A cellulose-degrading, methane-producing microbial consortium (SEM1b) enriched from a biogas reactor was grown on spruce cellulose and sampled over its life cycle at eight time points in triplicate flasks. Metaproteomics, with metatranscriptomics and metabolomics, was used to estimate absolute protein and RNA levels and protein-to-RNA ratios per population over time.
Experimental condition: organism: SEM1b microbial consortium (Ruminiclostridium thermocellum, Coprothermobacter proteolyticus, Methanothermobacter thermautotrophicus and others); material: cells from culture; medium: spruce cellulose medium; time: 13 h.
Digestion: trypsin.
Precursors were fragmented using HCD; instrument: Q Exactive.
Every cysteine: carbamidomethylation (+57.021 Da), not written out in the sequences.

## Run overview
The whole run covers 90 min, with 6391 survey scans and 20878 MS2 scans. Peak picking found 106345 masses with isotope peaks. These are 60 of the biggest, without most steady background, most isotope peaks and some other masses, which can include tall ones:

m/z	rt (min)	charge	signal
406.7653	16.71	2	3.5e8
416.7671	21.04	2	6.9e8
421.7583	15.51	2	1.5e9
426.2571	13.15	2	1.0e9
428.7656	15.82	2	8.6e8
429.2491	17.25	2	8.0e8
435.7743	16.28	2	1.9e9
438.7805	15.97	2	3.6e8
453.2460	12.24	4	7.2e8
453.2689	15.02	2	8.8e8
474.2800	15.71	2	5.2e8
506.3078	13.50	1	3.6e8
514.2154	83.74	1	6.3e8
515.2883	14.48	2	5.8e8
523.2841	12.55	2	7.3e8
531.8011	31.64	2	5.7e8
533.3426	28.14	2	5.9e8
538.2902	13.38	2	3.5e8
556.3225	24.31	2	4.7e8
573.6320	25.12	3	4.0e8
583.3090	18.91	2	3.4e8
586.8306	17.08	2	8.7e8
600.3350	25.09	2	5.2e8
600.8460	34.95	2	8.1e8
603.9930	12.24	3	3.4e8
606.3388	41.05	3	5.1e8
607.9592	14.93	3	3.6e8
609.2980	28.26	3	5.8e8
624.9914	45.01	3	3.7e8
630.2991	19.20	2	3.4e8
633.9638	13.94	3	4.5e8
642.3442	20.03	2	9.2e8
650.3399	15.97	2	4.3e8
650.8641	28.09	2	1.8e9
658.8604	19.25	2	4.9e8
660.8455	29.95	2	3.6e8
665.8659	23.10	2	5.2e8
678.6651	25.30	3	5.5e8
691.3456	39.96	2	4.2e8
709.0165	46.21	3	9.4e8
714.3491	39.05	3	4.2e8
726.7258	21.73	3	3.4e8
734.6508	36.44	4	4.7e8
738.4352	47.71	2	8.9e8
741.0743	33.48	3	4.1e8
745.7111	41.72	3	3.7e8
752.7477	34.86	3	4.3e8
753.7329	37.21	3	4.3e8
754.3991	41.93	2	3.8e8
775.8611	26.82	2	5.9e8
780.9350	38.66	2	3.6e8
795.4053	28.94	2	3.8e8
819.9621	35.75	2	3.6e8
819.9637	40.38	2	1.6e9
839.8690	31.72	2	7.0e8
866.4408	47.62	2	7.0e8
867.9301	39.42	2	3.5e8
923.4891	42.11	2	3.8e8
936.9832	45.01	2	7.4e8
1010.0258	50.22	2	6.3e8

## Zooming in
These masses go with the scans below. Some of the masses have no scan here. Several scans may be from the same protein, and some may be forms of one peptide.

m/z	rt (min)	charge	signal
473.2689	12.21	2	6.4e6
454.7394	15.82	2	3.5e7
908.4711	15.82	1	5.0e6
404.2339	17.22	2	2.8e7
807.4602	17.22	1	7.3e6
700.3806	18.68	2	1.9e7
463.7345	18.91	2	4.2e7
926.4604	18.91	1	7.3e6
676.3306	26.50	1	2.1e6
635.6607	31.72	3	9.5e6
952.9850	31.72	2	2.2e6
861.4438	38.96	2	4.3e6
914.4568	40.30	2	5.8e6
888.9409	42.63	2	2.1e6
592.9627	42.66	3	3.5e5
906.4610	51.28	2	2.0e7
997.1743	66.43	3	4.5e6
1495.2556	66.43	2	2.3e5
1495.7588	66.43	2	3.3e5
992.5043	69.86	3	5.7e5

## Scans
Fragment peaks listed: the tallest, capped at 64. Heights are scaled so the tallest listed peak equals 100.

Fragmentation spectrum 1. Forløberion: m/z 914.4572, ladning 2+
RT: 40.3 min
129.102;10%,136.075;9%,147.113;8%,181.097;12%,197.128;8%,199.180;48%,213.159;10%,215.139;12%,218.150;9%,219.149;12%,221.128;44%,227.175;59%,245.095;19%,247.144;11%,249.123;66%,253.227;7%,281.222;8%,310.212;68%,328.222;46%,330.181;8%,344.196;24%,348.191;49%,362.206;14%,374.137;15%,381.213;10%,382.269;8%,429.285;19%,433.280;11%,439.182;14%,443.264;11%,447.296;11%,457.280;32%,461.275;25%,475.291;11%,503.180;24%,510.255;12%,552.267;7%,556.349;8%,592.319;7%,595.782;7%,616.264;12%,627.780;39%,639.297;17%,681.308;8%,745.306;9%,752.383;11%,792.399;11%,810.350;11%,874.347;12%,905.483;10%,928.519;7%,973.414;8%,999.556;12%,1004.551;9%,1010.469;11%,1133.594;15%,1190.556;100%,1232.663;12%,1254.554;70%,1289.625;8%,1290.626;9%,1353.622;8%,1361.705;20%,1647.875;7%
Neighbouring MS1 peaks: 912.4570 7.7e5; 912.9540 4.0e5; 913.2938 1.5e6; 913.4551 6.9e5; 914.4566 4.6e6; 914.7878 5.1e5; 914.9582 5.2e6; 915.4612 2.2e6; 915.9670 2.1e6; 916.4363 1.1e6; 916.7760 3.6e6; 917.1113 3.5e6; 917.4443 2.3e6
Hits:
1. LLTFVPM[Oxidation]EEIEEYAK 0.99
Interpreted peaks:
129.102;10% <y1-H2O>,136.075;9% <Y immonium>,147.113;8% <y1>,181.097;12% <none>,197.128;8% <none>,199.180;48% <a2>,213.159;10% <none>,215.139;12% <none>,218.150;9% <y2>,219.149;12% <none>,221.128;44% <none>,227.175;59% <b2>,245.095;19% <none>,247.144;11% <none>,249.123;66% <none>,253.227;7% <none>,281.222;8% <none>,310.212;68% <b3-H2O>,328.222;46% <b3>,330.181;8% <int TFV-H2O>,344.196;24% <int FVP>,348.191;49% <int TFV>,362.206;14% <int LTF>,374.137;15% <int PM[Oxidation]E>,381.213;10% <y3>,382.269;8% <none>,429.285;19% <none>,433.280;11% <none>,439.182;14% <none>,443.264;11% <none>,447.296;11% <a4>,457.280;32% <b4-H2O>,461.275;25% <int LTFV>,475.291;11% <b4>,503.180;24% <int PM[Oxidation]EE>,510.255;12% <y4>,552.267;7% <none>,556.349;8% <b5-H2O>,592.319;7% <none>,595.782;7% <y10-CH4SO^2+>,616.264;12% <int PM[Oxidation]EEI>,627.780;39% <y10^2+>,639.297;17% <y5>,681.308;8% <none>,745.306;9% <int PM[Oxidation]EEIE>,752.383;11% <y6>,792.399;11% <none>,810.350;11% <none>,874.347;12% <none>,905.483;10% <none>,928.519;7% <none>,973.414;8% <none>,999.556;12% <none>,1004.551;9% <none>,1010.469;11% <y8>,1133.594;15% <none>,1190.556;100% <y10-CH4SO>,1232.663;12% <none>,1254.554;70% <y10>,1289.625;8% <y11-CH4SO>,1290.626;9% <y11-CH4SO M+1>,1353.622;8% <y11>,1361.705;20% <none>,1647.875;7% <none>

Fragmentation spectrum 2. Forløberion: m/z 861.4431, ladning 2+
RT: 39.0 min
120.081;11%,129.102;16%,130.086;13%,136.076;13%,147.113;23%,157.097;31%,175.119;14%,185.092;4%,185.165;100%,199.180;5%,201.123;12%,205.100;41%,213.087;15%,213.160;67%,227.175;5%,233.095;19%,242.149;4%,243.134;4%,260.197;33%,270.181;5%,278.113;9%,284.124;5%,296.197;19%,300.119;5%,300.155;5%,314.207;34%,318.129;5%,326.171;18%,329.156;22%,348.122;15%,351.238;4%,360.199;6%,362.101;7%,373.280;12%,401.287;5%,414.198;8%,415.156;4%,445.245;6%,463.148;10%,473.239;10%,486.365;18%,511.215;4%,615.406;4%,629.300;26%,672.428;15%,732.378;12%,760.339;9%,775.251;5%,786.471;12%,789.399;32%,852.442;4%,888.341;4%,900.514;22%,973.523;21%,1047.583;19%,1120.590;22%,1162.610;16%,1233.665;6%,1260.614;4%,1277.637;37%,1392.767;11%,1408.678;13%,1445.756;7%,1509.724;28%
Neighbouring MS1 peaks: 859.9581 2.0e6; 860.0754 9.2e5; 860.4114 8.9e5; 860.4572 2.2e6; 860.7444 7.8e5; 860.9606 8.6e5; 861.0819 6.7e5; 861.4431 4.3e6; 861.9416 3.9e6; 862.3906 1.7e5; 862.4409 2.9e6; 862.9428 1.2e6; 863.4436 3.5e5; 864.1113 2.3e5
Hits:
1. LVTMDDFNNGELIIK 0.99
Interpreted peaks:
120.081;11% <F immonium>,129.102;16% <y1-H2O>,130.086;13% <y1-NH3>,136.076;13% <none>,147.113;23% <y1>,157.097;31% <none>,175.119;14% <none>,185.092;4% <none>,185.165;100% <a2>,199.180;5% <int LI-CO>,201.123;12% <int VT>,205.100;41% <int TM-CO>,213.087;15% <none>,213.160;67% <b2>,227.175;5% <int LI>,233.095;19% <int TM>,242.149;4% <none>,243.134;4% <int EL>,260.197;33% <y2>,270.181;5% <none>,278.113;9% <none>,284.124;5% <none>,296.197;19% <b3-H2O>,300.119;5% <none>,300.155;5% <int GEL>,314.207;34% <b3>,318.129;5% <none>,326.171;18% <none>,329.156;22% <none>,348.122;15% <int TMD>,351.238;4% <none>,360.199;6% <none>,362.101;7% <int MDD>,373.280;12% <y3>,401.287;5% <none>,414.198;8% <int NGEL>,415.156;4% <int NNGE>,445.245;6% <b4>,463.148;10% <int TMDD>,473.239;10% <none>,486.365;18% <y4>,511.215;4% <none>,615.406;4% <y5>,629.300;26% <none>,672.428;15% <y6>,732.378;12% <none>,760.339;9% <none>,775.251;5% <none>,786.471;12% <y7>,789.399;32% <none>,852.442;4% <parent-H2O^2+>,888.341;4% <none>,900.514;22% <y8>,973.523;21% <none>,1047.583;19% <y9>,1120.590;22% <none>,1162.610;16% <y10>,1233.665;6% <none>,1260.614;4% <y11-NH3>,1277.637;37% <y11>,1392.767;11% <none>,1408.678;13% <y12>,1445.756;7% <none>,1509.724;28% <y13>

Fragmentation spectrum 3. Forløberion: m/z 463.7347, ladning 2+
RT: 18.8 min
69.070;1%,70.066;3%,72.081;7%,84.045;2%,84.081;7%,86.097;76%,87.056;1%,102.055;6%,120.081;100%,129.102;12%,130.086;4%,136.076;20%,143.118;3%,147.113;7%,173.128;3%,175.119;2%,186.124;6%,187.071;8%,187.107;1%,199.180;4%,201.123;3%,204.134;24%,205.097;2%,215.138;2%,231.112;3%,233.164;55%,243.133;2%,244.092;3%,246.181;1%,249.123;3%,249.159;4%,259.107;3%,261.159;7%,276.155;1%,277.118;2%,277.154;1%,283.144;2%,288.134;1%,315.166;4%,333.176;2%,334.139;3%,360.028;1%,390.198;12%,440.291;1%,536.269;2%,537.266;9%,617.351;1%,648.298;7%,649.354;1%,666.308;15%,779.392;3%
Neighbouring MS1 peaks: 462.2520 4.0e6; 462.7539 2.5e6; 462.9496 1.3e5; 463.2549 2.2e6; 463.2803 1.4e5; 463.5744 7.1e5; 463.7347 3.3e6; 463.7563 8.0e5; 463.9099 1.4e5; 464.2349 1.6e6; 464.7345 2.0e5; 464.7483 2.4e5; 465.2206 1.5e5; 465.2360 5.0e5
Hits:
1. FIEFGEGK 0.99
Interpreted peaks:
69.070;1% <none>,70.066;3% <none>,72.081;7% <none>,84.045;2% <E-H2O immonium>,84.081;7% <K-NH3 immonium>,86.097;76% <L/I immonium>,87.056;1% <none>,102.055;6% <E immonium>,120.081;100% <F immonium>,129.102;12% <y1-H2O>,130.086;4% <y1-NH3>,136.076;20% <none>,143.118;3% <none>,147.113;7% <y1>,173.128;3% <none>,175.119;2% <none>,186.124;6% <y2-H2O>,187.071;8% <int GE>,187.107;1% <y2-NH3>,199.180;4% <none>,201.123;3% <none>,204.134;24% <y2>,205.097;2% <int FG>,215.138;2% <int IE-CO>,231.112;3% <none>,233.164;55% <a2>,243.133;2% <int IE>,244.092;3% <int GEG>,246.181;1% <none>,249.123;3% <int EF-CO>,249.159;4% <none>,259.107;3% <int EF-H2O>,261.159;7% <b2>,276.155;1% <none>,277.118;2% <int EF>,277.154;1% <none>,283.144;2% <none>,288.134;1% <none>,315.166;4% <y3-H2O>,333.176;2% <y3>,334.139;3% <int EFG>,360.028;1% <none>,390.198;12% <b3>,440.291;1% <none>,536.269;2% <none>,537.266;9% <b4>,617.351;1% <none>,648.298;7% <y6-H2O>,649.354;1% <none>,666.308;15% <y6>,779.392;3% <y7>

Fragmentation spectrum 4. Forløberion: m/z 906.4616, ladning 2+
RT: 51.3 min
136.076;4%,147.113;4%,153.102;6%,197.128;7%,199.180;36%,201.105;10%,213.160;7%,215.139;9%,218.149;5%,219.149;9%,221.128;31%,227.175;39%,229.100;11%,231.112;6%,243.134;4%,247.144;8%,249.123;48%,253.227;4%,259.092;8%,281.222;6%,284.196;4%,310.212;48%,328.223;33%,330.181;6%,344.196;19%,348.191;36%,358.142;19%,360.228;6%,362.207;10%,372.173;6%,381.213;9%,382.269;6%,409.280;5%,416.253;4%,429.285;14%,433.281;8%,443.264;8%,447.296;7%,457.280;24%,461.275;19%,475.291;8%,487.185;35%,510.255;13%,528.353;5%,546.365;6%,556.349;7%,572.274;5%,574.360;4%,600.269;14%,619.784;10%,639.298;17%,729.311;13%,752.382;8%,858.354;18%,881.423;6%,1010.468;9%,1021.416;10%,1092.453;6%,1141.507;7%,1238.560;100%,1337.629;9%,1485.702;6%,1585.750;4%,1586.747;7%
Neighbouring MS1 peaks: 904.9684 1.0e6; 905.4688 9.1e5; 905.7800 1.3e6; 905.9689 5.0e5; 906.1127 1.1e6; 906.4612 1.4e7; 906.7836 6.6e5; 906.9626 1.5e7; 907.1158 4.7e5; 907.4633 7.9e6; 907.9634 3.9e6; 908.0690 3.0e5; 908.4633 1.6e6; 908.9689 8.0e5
Relative to scan 1, this peptide measures about 15.99 Da lighter. Recurring here: scan 1's b4, y1, y2, y3, y4, y5, y6 and y8. Moved by the same mass, divided by the ion's charge: that scan's y10 to 1238.560, y10^2+ to 619.784, y11 to 1337.629.
Hits:
1. LLTFVPMEEIEEYAK 0.99
Interpreted peaks:
136.076;4% <Y immonium>,147.113;4% <y1>,153.102;6% <none>,197.128;7% <int VP>,199.180;36% <a2>,201.105;10% <int PM-CO>,213.160;7% <none>,215.139;9% <int LT>,218.149;5% <y2>,219.149;9% <int FV-CO>,221.128;31% <int TF-CO>,227.175;39% <b2>,229.100;11% <int PM>,231.112;6% <int TF-H2O>,243.134;4% <int EI>,247.144;8% <int FV>,249.123;48% <int TF>,253.227;4% <none>,259.092;8% <int EE>,281.222;6% <none>,284.196;4% <none>,310.212;48% <b3-H2O>,328.223;33% <b3>,330.181;6% <int TFV-H2O>,344.196;19% <int FVP>,348.191;36% <int TFV>,358.142;19% <int PME>,360.228;6% <none>,362.207;10% <int LTF>,372.173;6% <int EEI>,381.213;9% <y3>,382.269;6% <none>,409.280;5% <none>,416.253;4% <none>,429.285;14% <none>,433.281;8% <none>,443.264;8% <none>,447.296;7% <a4>,457.280;24% <b4-H2O>,461.275;19% <int LTFV>,475.291;8% <b4>,487.185;35% <int PMEE>,510.255;13% <y4>,528.353;5% <none>,546.365;6% <a5>,556.349;7% <b5-H2O>,572.274;5% <none>,574.360;4% <b5>,600.269;14% <int PMEEI>,619.784;10% <y10^2+>,639.298;17% <y5>,729.311;13% <int PMEEIE>,752.382;8% <y6>,858.354;18% <none>,881.423;6% <y7>,1010.468;9% <y8>,1021.416;10% <none>,1092.453;6% <none>,1141.507;7% <y9>,1238.560;100% <y10>,1337.629;9% <y11>,1485.702;6% <none>,1585.750;4% <y13>,1586.747;7% <y13 M+1>

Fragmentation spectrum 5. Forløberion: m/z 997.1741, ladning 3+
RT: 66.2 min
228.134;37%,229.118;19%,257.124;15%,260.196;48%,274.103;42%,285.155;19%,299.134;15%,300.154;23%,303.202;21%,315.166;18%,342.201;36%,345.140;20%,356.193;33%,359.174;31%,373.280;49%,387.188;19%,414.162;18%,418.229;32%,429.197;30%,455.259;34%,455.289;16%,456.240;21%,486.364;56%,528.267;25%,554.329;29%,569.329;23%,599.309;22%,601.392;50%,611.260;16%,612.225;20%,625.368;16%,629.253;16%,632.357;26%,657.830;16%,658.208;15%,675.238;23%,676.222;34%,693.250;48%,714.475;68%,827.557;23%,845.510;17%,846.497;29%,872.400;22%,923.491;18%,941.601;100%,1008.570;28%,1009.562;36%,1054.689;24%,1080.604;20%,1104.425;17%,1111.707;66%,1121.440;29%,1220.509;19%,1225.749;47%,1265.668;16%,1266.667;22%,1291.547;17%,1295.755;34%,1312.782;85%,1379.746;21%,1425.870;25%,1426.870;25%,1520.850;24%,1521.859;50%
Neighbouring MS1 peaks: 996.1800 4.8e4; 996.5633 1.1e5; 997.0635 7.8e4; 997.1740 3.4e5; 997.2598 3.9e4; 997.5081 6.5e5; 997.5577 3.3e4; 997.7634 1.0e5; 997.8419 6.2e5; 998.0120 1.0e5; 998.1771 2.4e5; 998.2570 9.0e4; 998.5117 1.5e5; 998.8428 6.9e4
Hits:
1. GASTDNM[Oxidation]PTTEVASGELSNGINIIDLLLK 0.99
Interpreted peaks:
228.134;37% <int IN>,229.118;19% <int EV>,257.124;15% <none>,260.196;48% <y2>,274.103;42% <int SGE>,285.155;19% <int NGI>,299.134;15% <b4-H2O>,300.154;23% <int PTT>,303.202;21% <none>,315.166;18% <int LSN>,342.201;36% <int IID>,345.140;20% <int ASGE>,356.193;33% <none>,359.174;31% <none>,373.280;49% <y3>,387.188;19% <int EVAS>,414.162;18% <b5-H2O>,418.229;32% <none>,429.197;30% <int PTTE>,455.259;34% <none>,455.289;16% <int IIDL>,456.240;21% <none>,486.364;56% <y4>,528.267;25% <int PTTEV>,554.329;29% <none>,569.329;23% <none>,599.309;22% <none>,601.392;50% <y5>,611.260;16% <none>,612.225;20% <none>,625.368;16% <none>,629.253;16% <b7-CH4SO>,632.357;26% <none>,657.830;16% <none>,658.208;15% <none>,675.238;23% <b7-H2O>,676.222;34% <b7-NH3>,693.250;48% <b7>,714.475;68% <y6>,827.557;23% <y7>,845.510;17% <none>,846.497;29% <none>,872.400;22% <none>,923.491;18% <none>,941.601;100% <y8>,1008.570;28% <none>,1009.562;36% <none>,1054.689;24% <y9>,1080.604;20% <none>,1104.425;17% <none>,1111.707;66% <y10>,1121.440;29% <b11>,1220.509;19% <b12>,1225.749;47% <y11>,1265.668;16% <none>,1266.667;22% <none>,1291.547;17% <b13>,1295.755;34% <y12-NH3>,1312.782;85% <y12>,1379.746;21% <none>,1425.870;25% <y13>,1426.870;25% <y13 M+1>,1520.850;24% <none>,1521.859;50% <none>

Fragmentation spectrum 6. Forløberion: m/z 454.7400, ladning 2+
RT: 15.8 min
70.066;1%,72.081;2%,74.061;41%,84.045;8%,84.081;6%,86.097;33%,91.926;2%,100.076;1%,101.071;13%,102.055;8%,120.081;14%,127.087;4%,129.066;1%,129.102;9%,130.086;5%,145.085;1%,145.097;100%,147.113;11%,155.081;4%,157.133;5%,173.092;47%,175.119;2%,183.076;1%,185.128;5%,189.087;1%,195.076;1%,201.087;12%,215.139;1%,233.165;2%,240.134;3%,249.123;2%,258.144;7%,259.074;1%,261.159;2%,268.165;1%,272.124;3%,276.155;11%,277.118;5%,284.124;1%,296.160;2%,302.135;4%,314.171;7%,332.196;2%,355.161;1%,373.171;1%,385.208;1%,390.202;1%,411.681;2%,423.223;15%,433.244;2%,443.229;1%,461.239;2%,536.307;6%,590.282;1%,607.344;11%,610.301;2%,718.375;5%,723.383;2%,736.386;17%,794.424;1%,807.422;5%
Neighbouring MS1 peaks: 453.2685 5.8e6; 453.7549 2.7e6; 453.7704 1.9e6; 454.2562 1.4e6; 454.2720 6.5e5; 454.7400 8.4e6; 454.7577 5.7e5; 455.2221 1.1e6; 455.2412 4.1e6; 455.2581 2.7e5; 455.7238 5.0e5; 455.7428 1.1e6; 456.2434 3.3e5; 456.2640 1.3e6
Hits:
1. TAEALFEK 0.99
Interpreted peaks:
70.066;1% <none>,72.081;2% <none>,74.061;41% <a1>,84.045;8% <E-H2O immonium>,84.081;6% <K-NH3 immonium>,86.097;33% <L/I immonium>,91.926;2% <none>,100.076;1% <none>,101.071;13% <none>,102.055;8% <E immonium>,120.081;14% <F immonium>,127.087;4% <none>,129.066;1% <none>,129.102;9% <y1-H2O>,130.086;5% <y1-NH3>,145.085;1% <none>,145.097;100% <a2>,147.113;11% <y1>,155.081;4% <b2-H2O>,157.133;5% <int AL-CO>,173.092;47% <b2>,175.119;2% <none>,183.076;1% <int AE-H2O>,185.128;5% <int AL>,189.087;1% <none>,195.076;1% <none>,201.087;12% <int AE>,215.139;1% <none>,233.165;2% <int LF-CO>,240.134;3% <none>,249.123;2% <int FE-CO>,258.144;7% <y2-H2O>,259.074;1% <none>,261.159;2% <int LF>,268.165;1% <none>,272.124;3% <int AEA>,276.155;11% <y2>,277.118;5% <int FE>,284.124;1% <b3-H2O>,296.160;2% <int EAL-H2O>,302.135;4% <b3>,314.171;7% <int EAL>,332.196;2% <int ALF>,355.161;1% <b4-H2O>,373.171;1% <b4>,385.208;1% <int AEAL>,390.202;1% <int LFE>,411.681;2% <none>,423.223;15% <y3>,433.244;2% <none>,443.229;1% <none>,461.239;2% <int EALF>,536.307;6% <y4>,590.282;1% <none>,607.344;11% <y5>,610.301;2% <none>,718.375;5% <y6-H2O>,723.383;2% <none>,736.386;17% <y6>,794.424;1% <none>,807.422;5% <y7>

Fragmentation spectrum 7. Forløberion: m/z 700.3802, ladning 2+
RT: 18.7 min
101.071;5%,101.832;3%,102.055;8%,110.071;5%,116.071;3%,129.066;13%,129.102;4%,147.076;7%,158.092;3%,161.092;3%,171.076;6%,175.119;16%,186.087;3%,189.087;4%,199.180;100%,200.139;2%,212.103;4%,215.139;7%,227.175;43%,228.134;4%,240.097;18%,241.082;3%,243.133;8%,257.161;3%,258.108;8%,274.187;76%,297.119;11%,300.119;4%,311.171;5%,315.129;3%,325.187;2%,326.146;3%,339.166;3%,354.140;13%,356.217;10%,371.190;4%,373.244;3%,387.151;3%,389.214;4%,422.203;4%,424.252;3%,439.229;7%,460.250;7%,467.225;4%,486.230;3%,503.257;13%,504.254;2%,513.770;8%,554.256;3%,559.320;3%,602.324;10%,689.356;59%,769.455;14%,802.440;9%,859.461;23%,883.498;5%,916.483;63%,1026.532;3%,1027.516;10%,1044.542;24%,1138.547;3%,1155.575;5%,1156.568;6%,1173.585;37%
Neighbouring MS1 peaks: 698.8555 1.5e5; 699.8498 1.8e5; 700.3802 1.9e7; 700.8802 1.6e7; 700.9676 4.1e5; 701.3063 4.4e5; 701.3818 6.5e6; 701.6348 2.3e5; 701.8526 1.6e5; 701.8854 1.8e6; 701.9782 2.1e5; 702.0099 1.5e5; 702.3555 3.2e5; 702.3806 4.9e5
Hits:
1. LIEQGGISVNDVR 0.99
Interpreted peaks:
101.071;5% <Q immonium>,101.832;3% <none>,102.055;8% <E immonium>,110.071;5% <none>,116.071;3% <none>,129.066;13% <none>,129.102;4% <none>,147.076;7% <none>,158.092;3% <y1-NH3>,161.092;3% <none>,171.076;6% <none>,175.119;16% <y1>,186.087;3% <int QG>,189.087;4% <none>,199.180;100% <a2>,200.139;2% <none>,212.103;4% <none>,215.139;7% <int IE-CO>,227.175;43% <b2>,228.134;4% <int GGI>,240.097;18% <int EQ-H2O>,241.082;3% <none>,243.133;8% <int IE>,257.161;3% <y2-NH3>,258.108;8% <int EQ>,274.187;76% <y2>,297.119;11% <int EQG-H2O>,300.119;4% <none>,311.171;5% <none>,315.129;3% <int EQG>,325.187;2% <none>,326.146;3% <none>,339.166;3% <none>,354.140;13% <none>,356.217;10% <b3>,371.190;4% <int IEQ>,373.244;3% <none>,387.151;3% <none>,389.214;4% <y3>,422.203;4% <none>,424.252;3% <none>,439.229;7% <none>,460.250;7% <none>,467.225;4% <none>,486.230;3% <y4-NH3>,503.257;13% <y4>,504.254;2% <none>,513.770;8% <y10-H2O^2+>,554.256;3% <none>,559.320;3% <none>,602.324;10% <y5>,689.356;59% <y6>,769.455;14% <none>,802.440;9% <y7>,859.461;23% <y8>,883.498;5% <none>,916.483;63% <y9>,1026.532;3% <y10-H2O>,1027.516;10% <y10-NH3>,1044.542;24% <y10>,1138.547;3% <none>,1155.575;5% <y11-H2O>,1156.568;6% <y11-H2O M+1>,1173.585;37% <y11>
Further peaks fit a co-eluting peptide: STESLNPLVNAQK, charge 2, m/z 700.87; its peaks: 189.087 b2, 460.250 y4, 559.320 y5, 769.455 y7, 883.498 y8

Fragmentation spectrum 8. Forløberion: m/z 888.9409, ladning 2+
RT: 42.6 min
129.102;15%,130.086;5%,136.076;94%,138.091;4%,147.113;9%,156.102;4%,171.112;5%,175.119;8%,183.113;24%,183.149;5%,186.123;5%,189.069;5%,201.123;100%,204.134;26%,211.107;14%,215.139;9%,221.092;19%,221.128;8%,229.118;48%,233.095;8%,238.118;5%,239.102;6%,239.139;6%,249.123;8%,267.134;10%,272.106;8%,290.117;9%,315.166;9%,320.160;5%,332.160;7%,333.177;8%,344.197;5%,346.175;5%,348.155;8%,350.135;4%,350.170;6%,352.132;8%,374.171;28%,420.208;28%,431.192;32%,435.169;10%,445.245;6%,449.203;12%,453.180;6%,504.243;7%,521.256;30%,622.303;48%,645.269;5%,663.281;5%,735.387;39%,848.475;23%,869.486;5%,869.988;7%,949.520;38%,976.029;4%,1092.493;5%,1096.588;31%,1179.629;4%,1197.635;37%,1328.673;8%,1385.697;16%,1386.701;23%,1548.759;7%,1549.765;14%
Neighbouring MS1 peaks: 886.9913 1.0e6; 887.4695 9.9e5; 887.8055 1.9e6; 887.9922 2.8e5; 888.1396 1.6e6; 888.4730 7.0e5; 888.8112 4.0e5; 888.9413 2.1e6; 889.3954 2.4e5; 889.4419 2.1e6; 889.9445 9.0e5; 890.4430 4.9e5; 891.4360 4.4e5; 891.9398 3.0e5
Hits:
1. EVYGMTFTLLTTSEGK 0.99
Interpreted peaks:
129.102;15% <y1-H2O>,130.086;5% <y1-NH3>,136.076;94% <Y immonium>,138.091;4% <none>,147.113;9% <y1>,156.102;4% <none>,171.112;5% <none>,175.119;8% <none>,183.113;24% <none>,183.149;5% <none>,186.123;5% <y2-H2O>,189.069;5% <int GM>,201.123;100% <a2>,204.134;26% <y2>,211.107;14% <b2-H2O>,215.139;9% <int TL>,221.092;19% <int YG>,221.128;8% <int TF-CO>,229.118;48% <b2>,233.095;8% <int MT>,238.118;5% <none>,239.102;6% <none>,239.139;6% <none>,249.123;8% <int TF>,267.134;10% <none>,272.106;8% <int GMT-H2O>,290.117;9% <int GMT>,315.166;9% <y3-H2O>,320.160;5% <int VYG>,332.160;7% <int TFT-H2O>,333.177;8% <y3>,344.197;5% <none>,346.175;5% <none>,348.155;8% <none>,350.135;4% <none>,350.170;6% <int TFT>,352.132;8% <int YGM>,374.171;28% <b3-H2O>,420.208;28% <y4>,431.192;32% <b4-H2O>,435.169;10% <none>,445.245;6% <none>,449.203;12% <b4>,453.180;6% <int YGMT>,504.243;7% <none>,521.256;30% <y5>,622.303;48% <y6>,645.269;5% <none>,663.281;5% <b6-H2O>,735.387;39% <y7>,848.475;23% <y8>,869.486;5% <none>,869.988;7% <none>,949.520;38% <y9>,976.029;4% <none>,1092.493;5% <none>,1096.588;31% <y10>,1179.629;4% <y11-H2O>,1197.635;37% <y11>,1328.673;8% <y12>,1385.697;16% <y13>,1386.701;23% <y13 M+1>,1548.759;7% <y14>,1549.765;14% <none>

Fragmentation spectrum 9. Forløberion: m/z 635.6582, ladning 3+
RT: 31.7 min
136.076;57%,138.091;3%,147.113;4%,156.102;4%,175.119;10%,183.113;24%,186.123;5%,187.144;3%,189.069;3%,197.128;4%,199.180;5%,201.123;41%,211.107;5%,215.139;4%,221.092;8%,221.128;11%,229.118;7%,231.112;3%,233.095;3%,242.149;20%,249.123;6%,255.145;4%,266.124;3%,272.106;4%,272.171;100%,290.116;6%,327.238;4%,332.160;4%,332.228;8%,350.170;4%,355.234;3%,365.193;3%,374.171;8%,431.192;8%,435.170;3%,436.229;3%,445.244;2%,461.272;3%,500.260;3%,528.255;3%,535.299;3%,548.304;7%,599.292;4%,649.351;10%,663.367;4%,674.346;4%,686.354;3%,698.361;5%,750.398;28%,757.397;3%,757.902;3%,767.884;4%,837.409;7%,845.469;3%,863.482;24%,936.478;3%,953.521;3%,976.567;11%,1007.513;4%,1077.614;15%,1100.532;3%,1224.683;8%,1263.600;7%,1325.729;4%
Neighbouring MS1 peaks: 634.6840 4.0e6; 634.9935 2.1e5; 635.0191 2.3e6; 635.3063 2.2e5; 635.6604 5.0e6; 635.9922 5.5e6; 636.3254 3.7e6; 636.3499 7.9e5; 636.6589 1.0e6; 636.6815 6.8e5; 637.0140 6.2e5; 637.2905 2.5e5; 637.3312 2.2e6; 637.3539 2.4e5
Compared with scan 8, the neutral mass is about 128.09 Da heavier. Recurring here: scan 8's b2 and y1. Shifted by that mass: scan 8's y2 to 332.228 (y3 here), y3 to 461.272 (y4 here), y4 to 548.304 (y5 here), y5 to 649.351 (y6 here), y6 to 750.398 (y7 here).
Hits:
1. EVYGMTFTLLTTSEGKK 0.99
Interpreted peaks:
136.076;57% <Y immonium>,138.091;3% <none>,147.113;4% <y1>,156.102;4% <none>,175.119;10% <none>,183.113;24% <none>,186.123;5% <int GK>,187.144;3% <int TL-CO>,189.069;3% <int GM>,197.128;4% <int TL-H2O>,199.180;5% <none>,201.123;41% <a2>,211.107;5% <b2-H2O>,215.139;4% <int TL>,221.092;8% <int YG>,221.128;11% <int TF-CO>,229.118;7% <b2>,231.112;3% <int TF-H2O>,233.095;3% <int MT>,242.149;20% <none>,249.123;6% <int TF>,255.145;4% <none>,266.124;3% <none>,272.106;4% <int GMT-H2O>,272.171;100% <none>,290.116;6% <int GMT>,327.238;4% <none>,332.160;4% <int TFT-H2O>,332.228;8% <y3>,350.170;4% <int TFT>,355.234;3% <none>,365.193;3% <none>,374.171;8% <b3-H2O>,431.192;8% <b4-H2O>,435.170;3% <none>,436.229;3% <none>,445.244;2% <none>,461.272;3% <y4>,500.260;3% <none>,528.255;3% <none>,535.299;3% <none>,548.304;7% <y5>,599.292;4% <none>,649.351;10% <y6>,663.367;4% <y12^2+>,674.346;4% <none>,686.354;3% <none>,698.361;5% <none>,750.398;28% <y7>,757.397;3% <y14^2+>,757.902;3% <y14^2+ M+1>,767.884;4% <none>,837.409;7% <none>,845.469;3% <y8-H2O>,863.482;24% <y8>,936.478;3% <none>,953.521;3% <none>,976.567;11% <y9>,1007.513;4% <none>,1077.614;15% <y10>,1100.532;3% <none>,1224.683;8% <y11>,1263.600;7% <none>,1325.729;4% <y12>

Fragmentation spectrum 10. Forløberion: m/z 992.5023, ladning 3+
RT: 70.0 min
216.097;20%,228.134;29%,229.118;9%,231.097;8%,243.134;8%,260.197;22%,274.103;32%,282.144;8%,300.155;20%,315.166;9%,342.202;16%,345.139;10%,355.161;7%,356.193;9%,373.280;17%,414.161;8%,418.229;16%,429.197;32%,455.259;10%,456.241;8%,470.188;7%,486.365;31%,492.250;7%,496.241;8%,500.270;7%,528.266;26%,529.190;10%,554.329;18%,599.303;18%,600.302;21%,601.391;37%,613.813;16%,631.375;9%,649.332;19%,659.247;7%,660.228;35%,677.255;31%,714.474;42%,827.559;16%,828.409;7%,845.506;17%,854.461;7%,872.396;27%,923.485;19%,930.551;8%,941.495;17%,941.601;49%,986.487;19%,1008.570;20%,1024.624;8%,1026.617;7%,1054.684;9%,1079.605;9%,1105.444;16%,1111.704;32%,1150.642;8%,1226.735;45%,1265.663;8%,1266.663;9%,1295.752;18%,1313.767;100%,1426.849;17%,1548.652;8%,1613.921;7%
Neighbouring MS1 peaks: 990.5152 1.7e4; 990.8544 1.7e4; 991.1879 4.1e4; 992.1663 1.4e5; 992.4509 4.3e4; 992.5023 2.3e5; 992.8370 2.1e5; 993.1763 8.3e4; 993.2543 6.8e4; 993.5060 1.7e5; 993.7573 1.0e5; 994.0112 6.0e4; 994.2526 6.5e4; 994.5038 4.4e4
Hits:
1. GASTDNMPTTEVASGELSN[Deamidated]GINIIDLLLK picked at isotope +1 0.90
Interpreted peaks:
216.097;20% <b3>,228.134;29% <int IN>,229.118;9% <int EV>,231.097;8% <int TE>,243.134;8% <int EL>,260.197;22% <y2>,274.103;32% <int SGE>,282.144;8% <int PTT-H2O>,300.155;20% <int PTT>,315.166;9% <int VASG>,342.202;16% <int IID>,345.139;10% <int ASGE>,355.161;7% <none>,356.193;9% <none>,373.280;17% <y3>,414.161;8% <b5-H2O>,418.229;16% <none>,429.197;32% <int PTTE>,455.259;10% <none>,456.241;8% <int NIID>,470.188;7% <none>,486.365;31% <y4>,492.250;7% <none>,496.241;8% <none>,500.270;7% <none>,528.266;26% <int PTTEV>,529.190;10% <b6-NH3>,554.329;18% <none>,599.303;18% <int PTTEVA>,600.302;21% <int PTTEVA M+1>,601.391;37% <y5>,613.813;16% <none>,631.375;9% <none>,649.332;19% <none>,659.247;7% <b7-H2O>,660.228;35% <b7-NH3>,677.255;31% <b7>,714.474;42% <y6>,827.559;16% <y7>,828.409;7% <none>,845.506;17% <none>,854.461;7% <none>,872.396;27% <none>,923.485;19% <none>,930.551;8% <none>,941.495;17% <none>,941.601;49% <y8>,986.487;19% <parent-NH3^3+>,1008.570;20% <none>,1024.624;8% <none>,1026.617;7% <none>,1054.684;9% <y9>,1079.605;9% <none>,1105.444;16% <b11>,1111.704;32% <y10>,1150.642;8% <none>,1226.735;45% <y11>,1265.663;8% <none>,1266.663;9% <none>,1295.752;18% <y12-H2O>,1313.767;100% <y12>,1426.849;17% <y13>,1548.652;8% <b16>,1613.921;7% <none>

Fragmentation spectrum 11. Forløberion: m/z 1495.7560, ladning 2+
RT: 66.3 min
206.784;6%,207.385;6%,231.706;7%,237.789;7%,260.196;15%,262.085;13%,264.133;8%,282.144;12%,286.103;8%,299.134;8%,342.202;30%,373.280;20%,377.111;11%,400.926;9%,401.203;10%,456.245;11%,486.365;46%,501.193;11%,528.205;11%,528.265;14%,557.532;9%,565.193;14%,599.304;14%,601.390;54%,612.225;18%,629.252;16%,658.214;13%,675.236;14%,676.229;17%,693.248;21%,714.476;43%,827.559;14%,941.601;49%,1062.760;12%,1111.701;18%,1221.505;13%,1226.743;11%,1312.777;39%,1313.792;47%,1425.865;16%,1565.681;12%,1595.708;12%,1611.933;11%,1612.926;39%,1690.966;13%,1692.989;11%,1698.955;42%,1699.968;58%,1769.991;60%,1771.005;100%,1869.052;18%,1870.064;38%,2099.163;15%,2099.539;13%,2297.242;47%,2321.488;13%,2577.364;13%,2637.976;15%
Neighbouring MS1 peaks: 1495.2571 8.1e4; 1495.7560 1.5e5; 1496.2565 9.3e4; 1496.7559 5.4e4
Hits:
1. GASTDNM[Oxidation]PTTEVASGELSNGINIIDLLLK picked at isotope +1 0.99
Interpreted peaks:
206.784;6% <none>,207.385;6% <none>,231.706;7% <none>,237.789;7% <none>,260.196;15% <y2>,262.085;13% <int NM[Oxidation]>,264.133;8% <none>,282.144;12% <none>,286.103;8% <none>,299.134;8% <b4-H2O>,342.202;30% <int IID>,373.280;20% <y3>,377.111;11% <int DNM[Oxidation]>,400.926;9% <none>,401.203;10% <int TEVA>,456.245;11% <int NIID>,486.365;46% <y4>,501.193;11% <none>,528.205;11% <b6-H2O>,528.265;14% <int PTTEV>,557.532;9% <none>,565.193;14% <none>,599.304;14% <int PTTEVA>,601.390;54% <y5>,612.225;18% <none>,629.252;16% <b7-CH4SO>,658.214;13% <none>,675.236;14% <b7-H2O>,676.229;17% <b7-NH3>,693.248;21% <b7>,714.476;43% <y6>,827.559;14% <y7>,941.601;49% <y8>,1062.760;12% <none>,1111.701;18% <y10>,1221.505;13% <none>,1226.743;11% <none>,1312.777;39% <y12>,1313.792;47% <none>,1425.865;16% <y13>,1565.681;12% <none>,1595.708;12% <none>,1611.933;11% <y15>,1612.926;39% <y15 M+1>,1690.966;13% <none>,1692.989;11% <none>,1698.955;42% <y16>,1699.968;58% <y16 M+1>,1769.991;60% <y17>,1771.005;100% <y17 M+1>,1869.052;18% <y18>,1870.064;38% <y18 M+1>,2099.163;15% <y20>,2099.539;13% <none>,2297.242;47% <y22>,2321.488;13% <none>,2577.364;13% <none>,2637.976;15% <none>

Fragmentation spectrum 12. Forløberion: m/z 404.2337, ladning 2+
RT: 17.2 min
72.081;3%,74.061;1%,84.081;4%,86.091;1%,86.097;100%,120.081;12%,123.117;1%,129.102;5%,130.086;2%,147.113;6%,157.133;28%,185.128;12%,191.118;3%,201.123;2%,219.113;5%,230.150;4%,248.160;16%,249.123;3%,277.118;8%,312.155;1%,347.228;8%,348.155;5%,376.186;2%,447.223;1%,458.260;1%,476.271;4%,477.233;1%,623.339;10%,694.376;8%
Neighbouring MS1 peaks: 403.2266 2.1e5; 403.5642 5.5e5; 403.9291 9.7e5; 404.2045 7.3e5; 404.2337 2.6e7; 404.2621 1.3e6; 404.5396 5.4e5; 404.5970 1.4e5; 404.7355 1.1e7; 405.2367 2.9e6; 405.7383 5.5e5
Hits:
1. LAFEVTK 0.99
Interpreted peaks:
72.081;3% <V immonium>,74.061;1% <T immonium>,84.081;4% <K-NH3 immonium>,86.091;1% <none>,86.097;100% <L/I immonium>,120.081;12% <F immonium>,123.117;1% <none>,129.102;5% <y1-H2O>,130.086;2% <y1-NH3>,147.113;6% <y1>,157.133;28% <a2>,185.128;12% <b2>,191.118;3% <int AF-CO>,201.123;2% <int VT>,219.113;5% <int AF>,230.150;4% <y2-H2O>,248.160;16% <y2>,249.123;3% <int FE-CO>,277.118;8% <int FE>,312.155;1% <none>,347.228;8% <y3>,348.155;5% <int AFE>,376.186;2% <int FEV>,447.223;1% <int AFEV>,458.260;1% <y4-H2O>,476.271;4% <y4>,477.233;1% <int FEVT>,623.339;10% <y5>,694.376;8% <y6>

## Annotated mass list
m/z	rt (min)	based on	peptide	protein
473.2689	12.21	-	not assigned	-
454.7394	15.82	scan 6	TAEALFEK	tyrS
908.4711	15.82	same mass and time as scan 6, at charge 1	TAEALFEK	tyrS
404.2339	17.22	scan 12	LAFEVTK	tyrS
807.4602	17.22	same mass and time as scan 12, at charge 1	LAFEVTK	tyrS
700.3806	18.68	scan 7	LIEQGGISVNDVR	tyrS
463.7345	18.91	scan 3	FIEFGEGK	tyrS
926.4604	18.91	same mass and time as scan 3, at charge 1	FIEFGEGK	tyrS
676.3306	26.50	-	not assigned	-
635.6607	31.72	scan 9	EVYGMTFTLLTTSEGKK	tyrS
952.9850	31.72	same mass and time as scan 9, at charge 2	EVYGMTFTLLTTSEGKK	tyrS
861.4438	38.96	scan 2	LVTMDDFNNGELIIK	tyrS
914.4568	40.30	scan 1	LLTFVPM[Oxidation]EEIEEYAK	tyrS
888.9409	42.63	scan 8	EVYGMTFTLLTTSEGK	tyrS
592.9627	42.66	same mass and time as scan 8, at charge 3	EVYGMTFTLLTTSEGK	tyrS
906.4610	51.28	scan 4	LLTFVPMEEIEEYAK	tyrS
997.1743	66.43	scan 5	GASTDNM[Oxidation]PTTEVASGELSNGINIIDLLLK	tyrS
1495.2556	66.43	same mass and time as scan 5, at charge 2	GASTDNM[Oxidation]PTTEVASGELSNGINIIDLLLK	tyrS
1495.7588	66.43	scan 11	GASTDNM[Oxidation]PTTEVASGELSNGINIIDLLLK picked at isotope +1	tyrS
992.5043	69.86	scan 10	GASTDNMPTTEVASGELSN[Deamidated]GINIIDLLLK picked at isotope +1	tyrS

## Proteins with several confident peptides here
- Scans 1, 2, 3, 4, 5, 6, 7, 8, 9, 10, 11 and 12: 9 peptides of Tyrosine--tRNA ligase (tyrS, A3DDC9, Acetivibrio thermocellus). These scans cover residues 109-116, 212-228, 267-281, 294-300, 314-350, 363-375 and 382-396 of its 408 residues.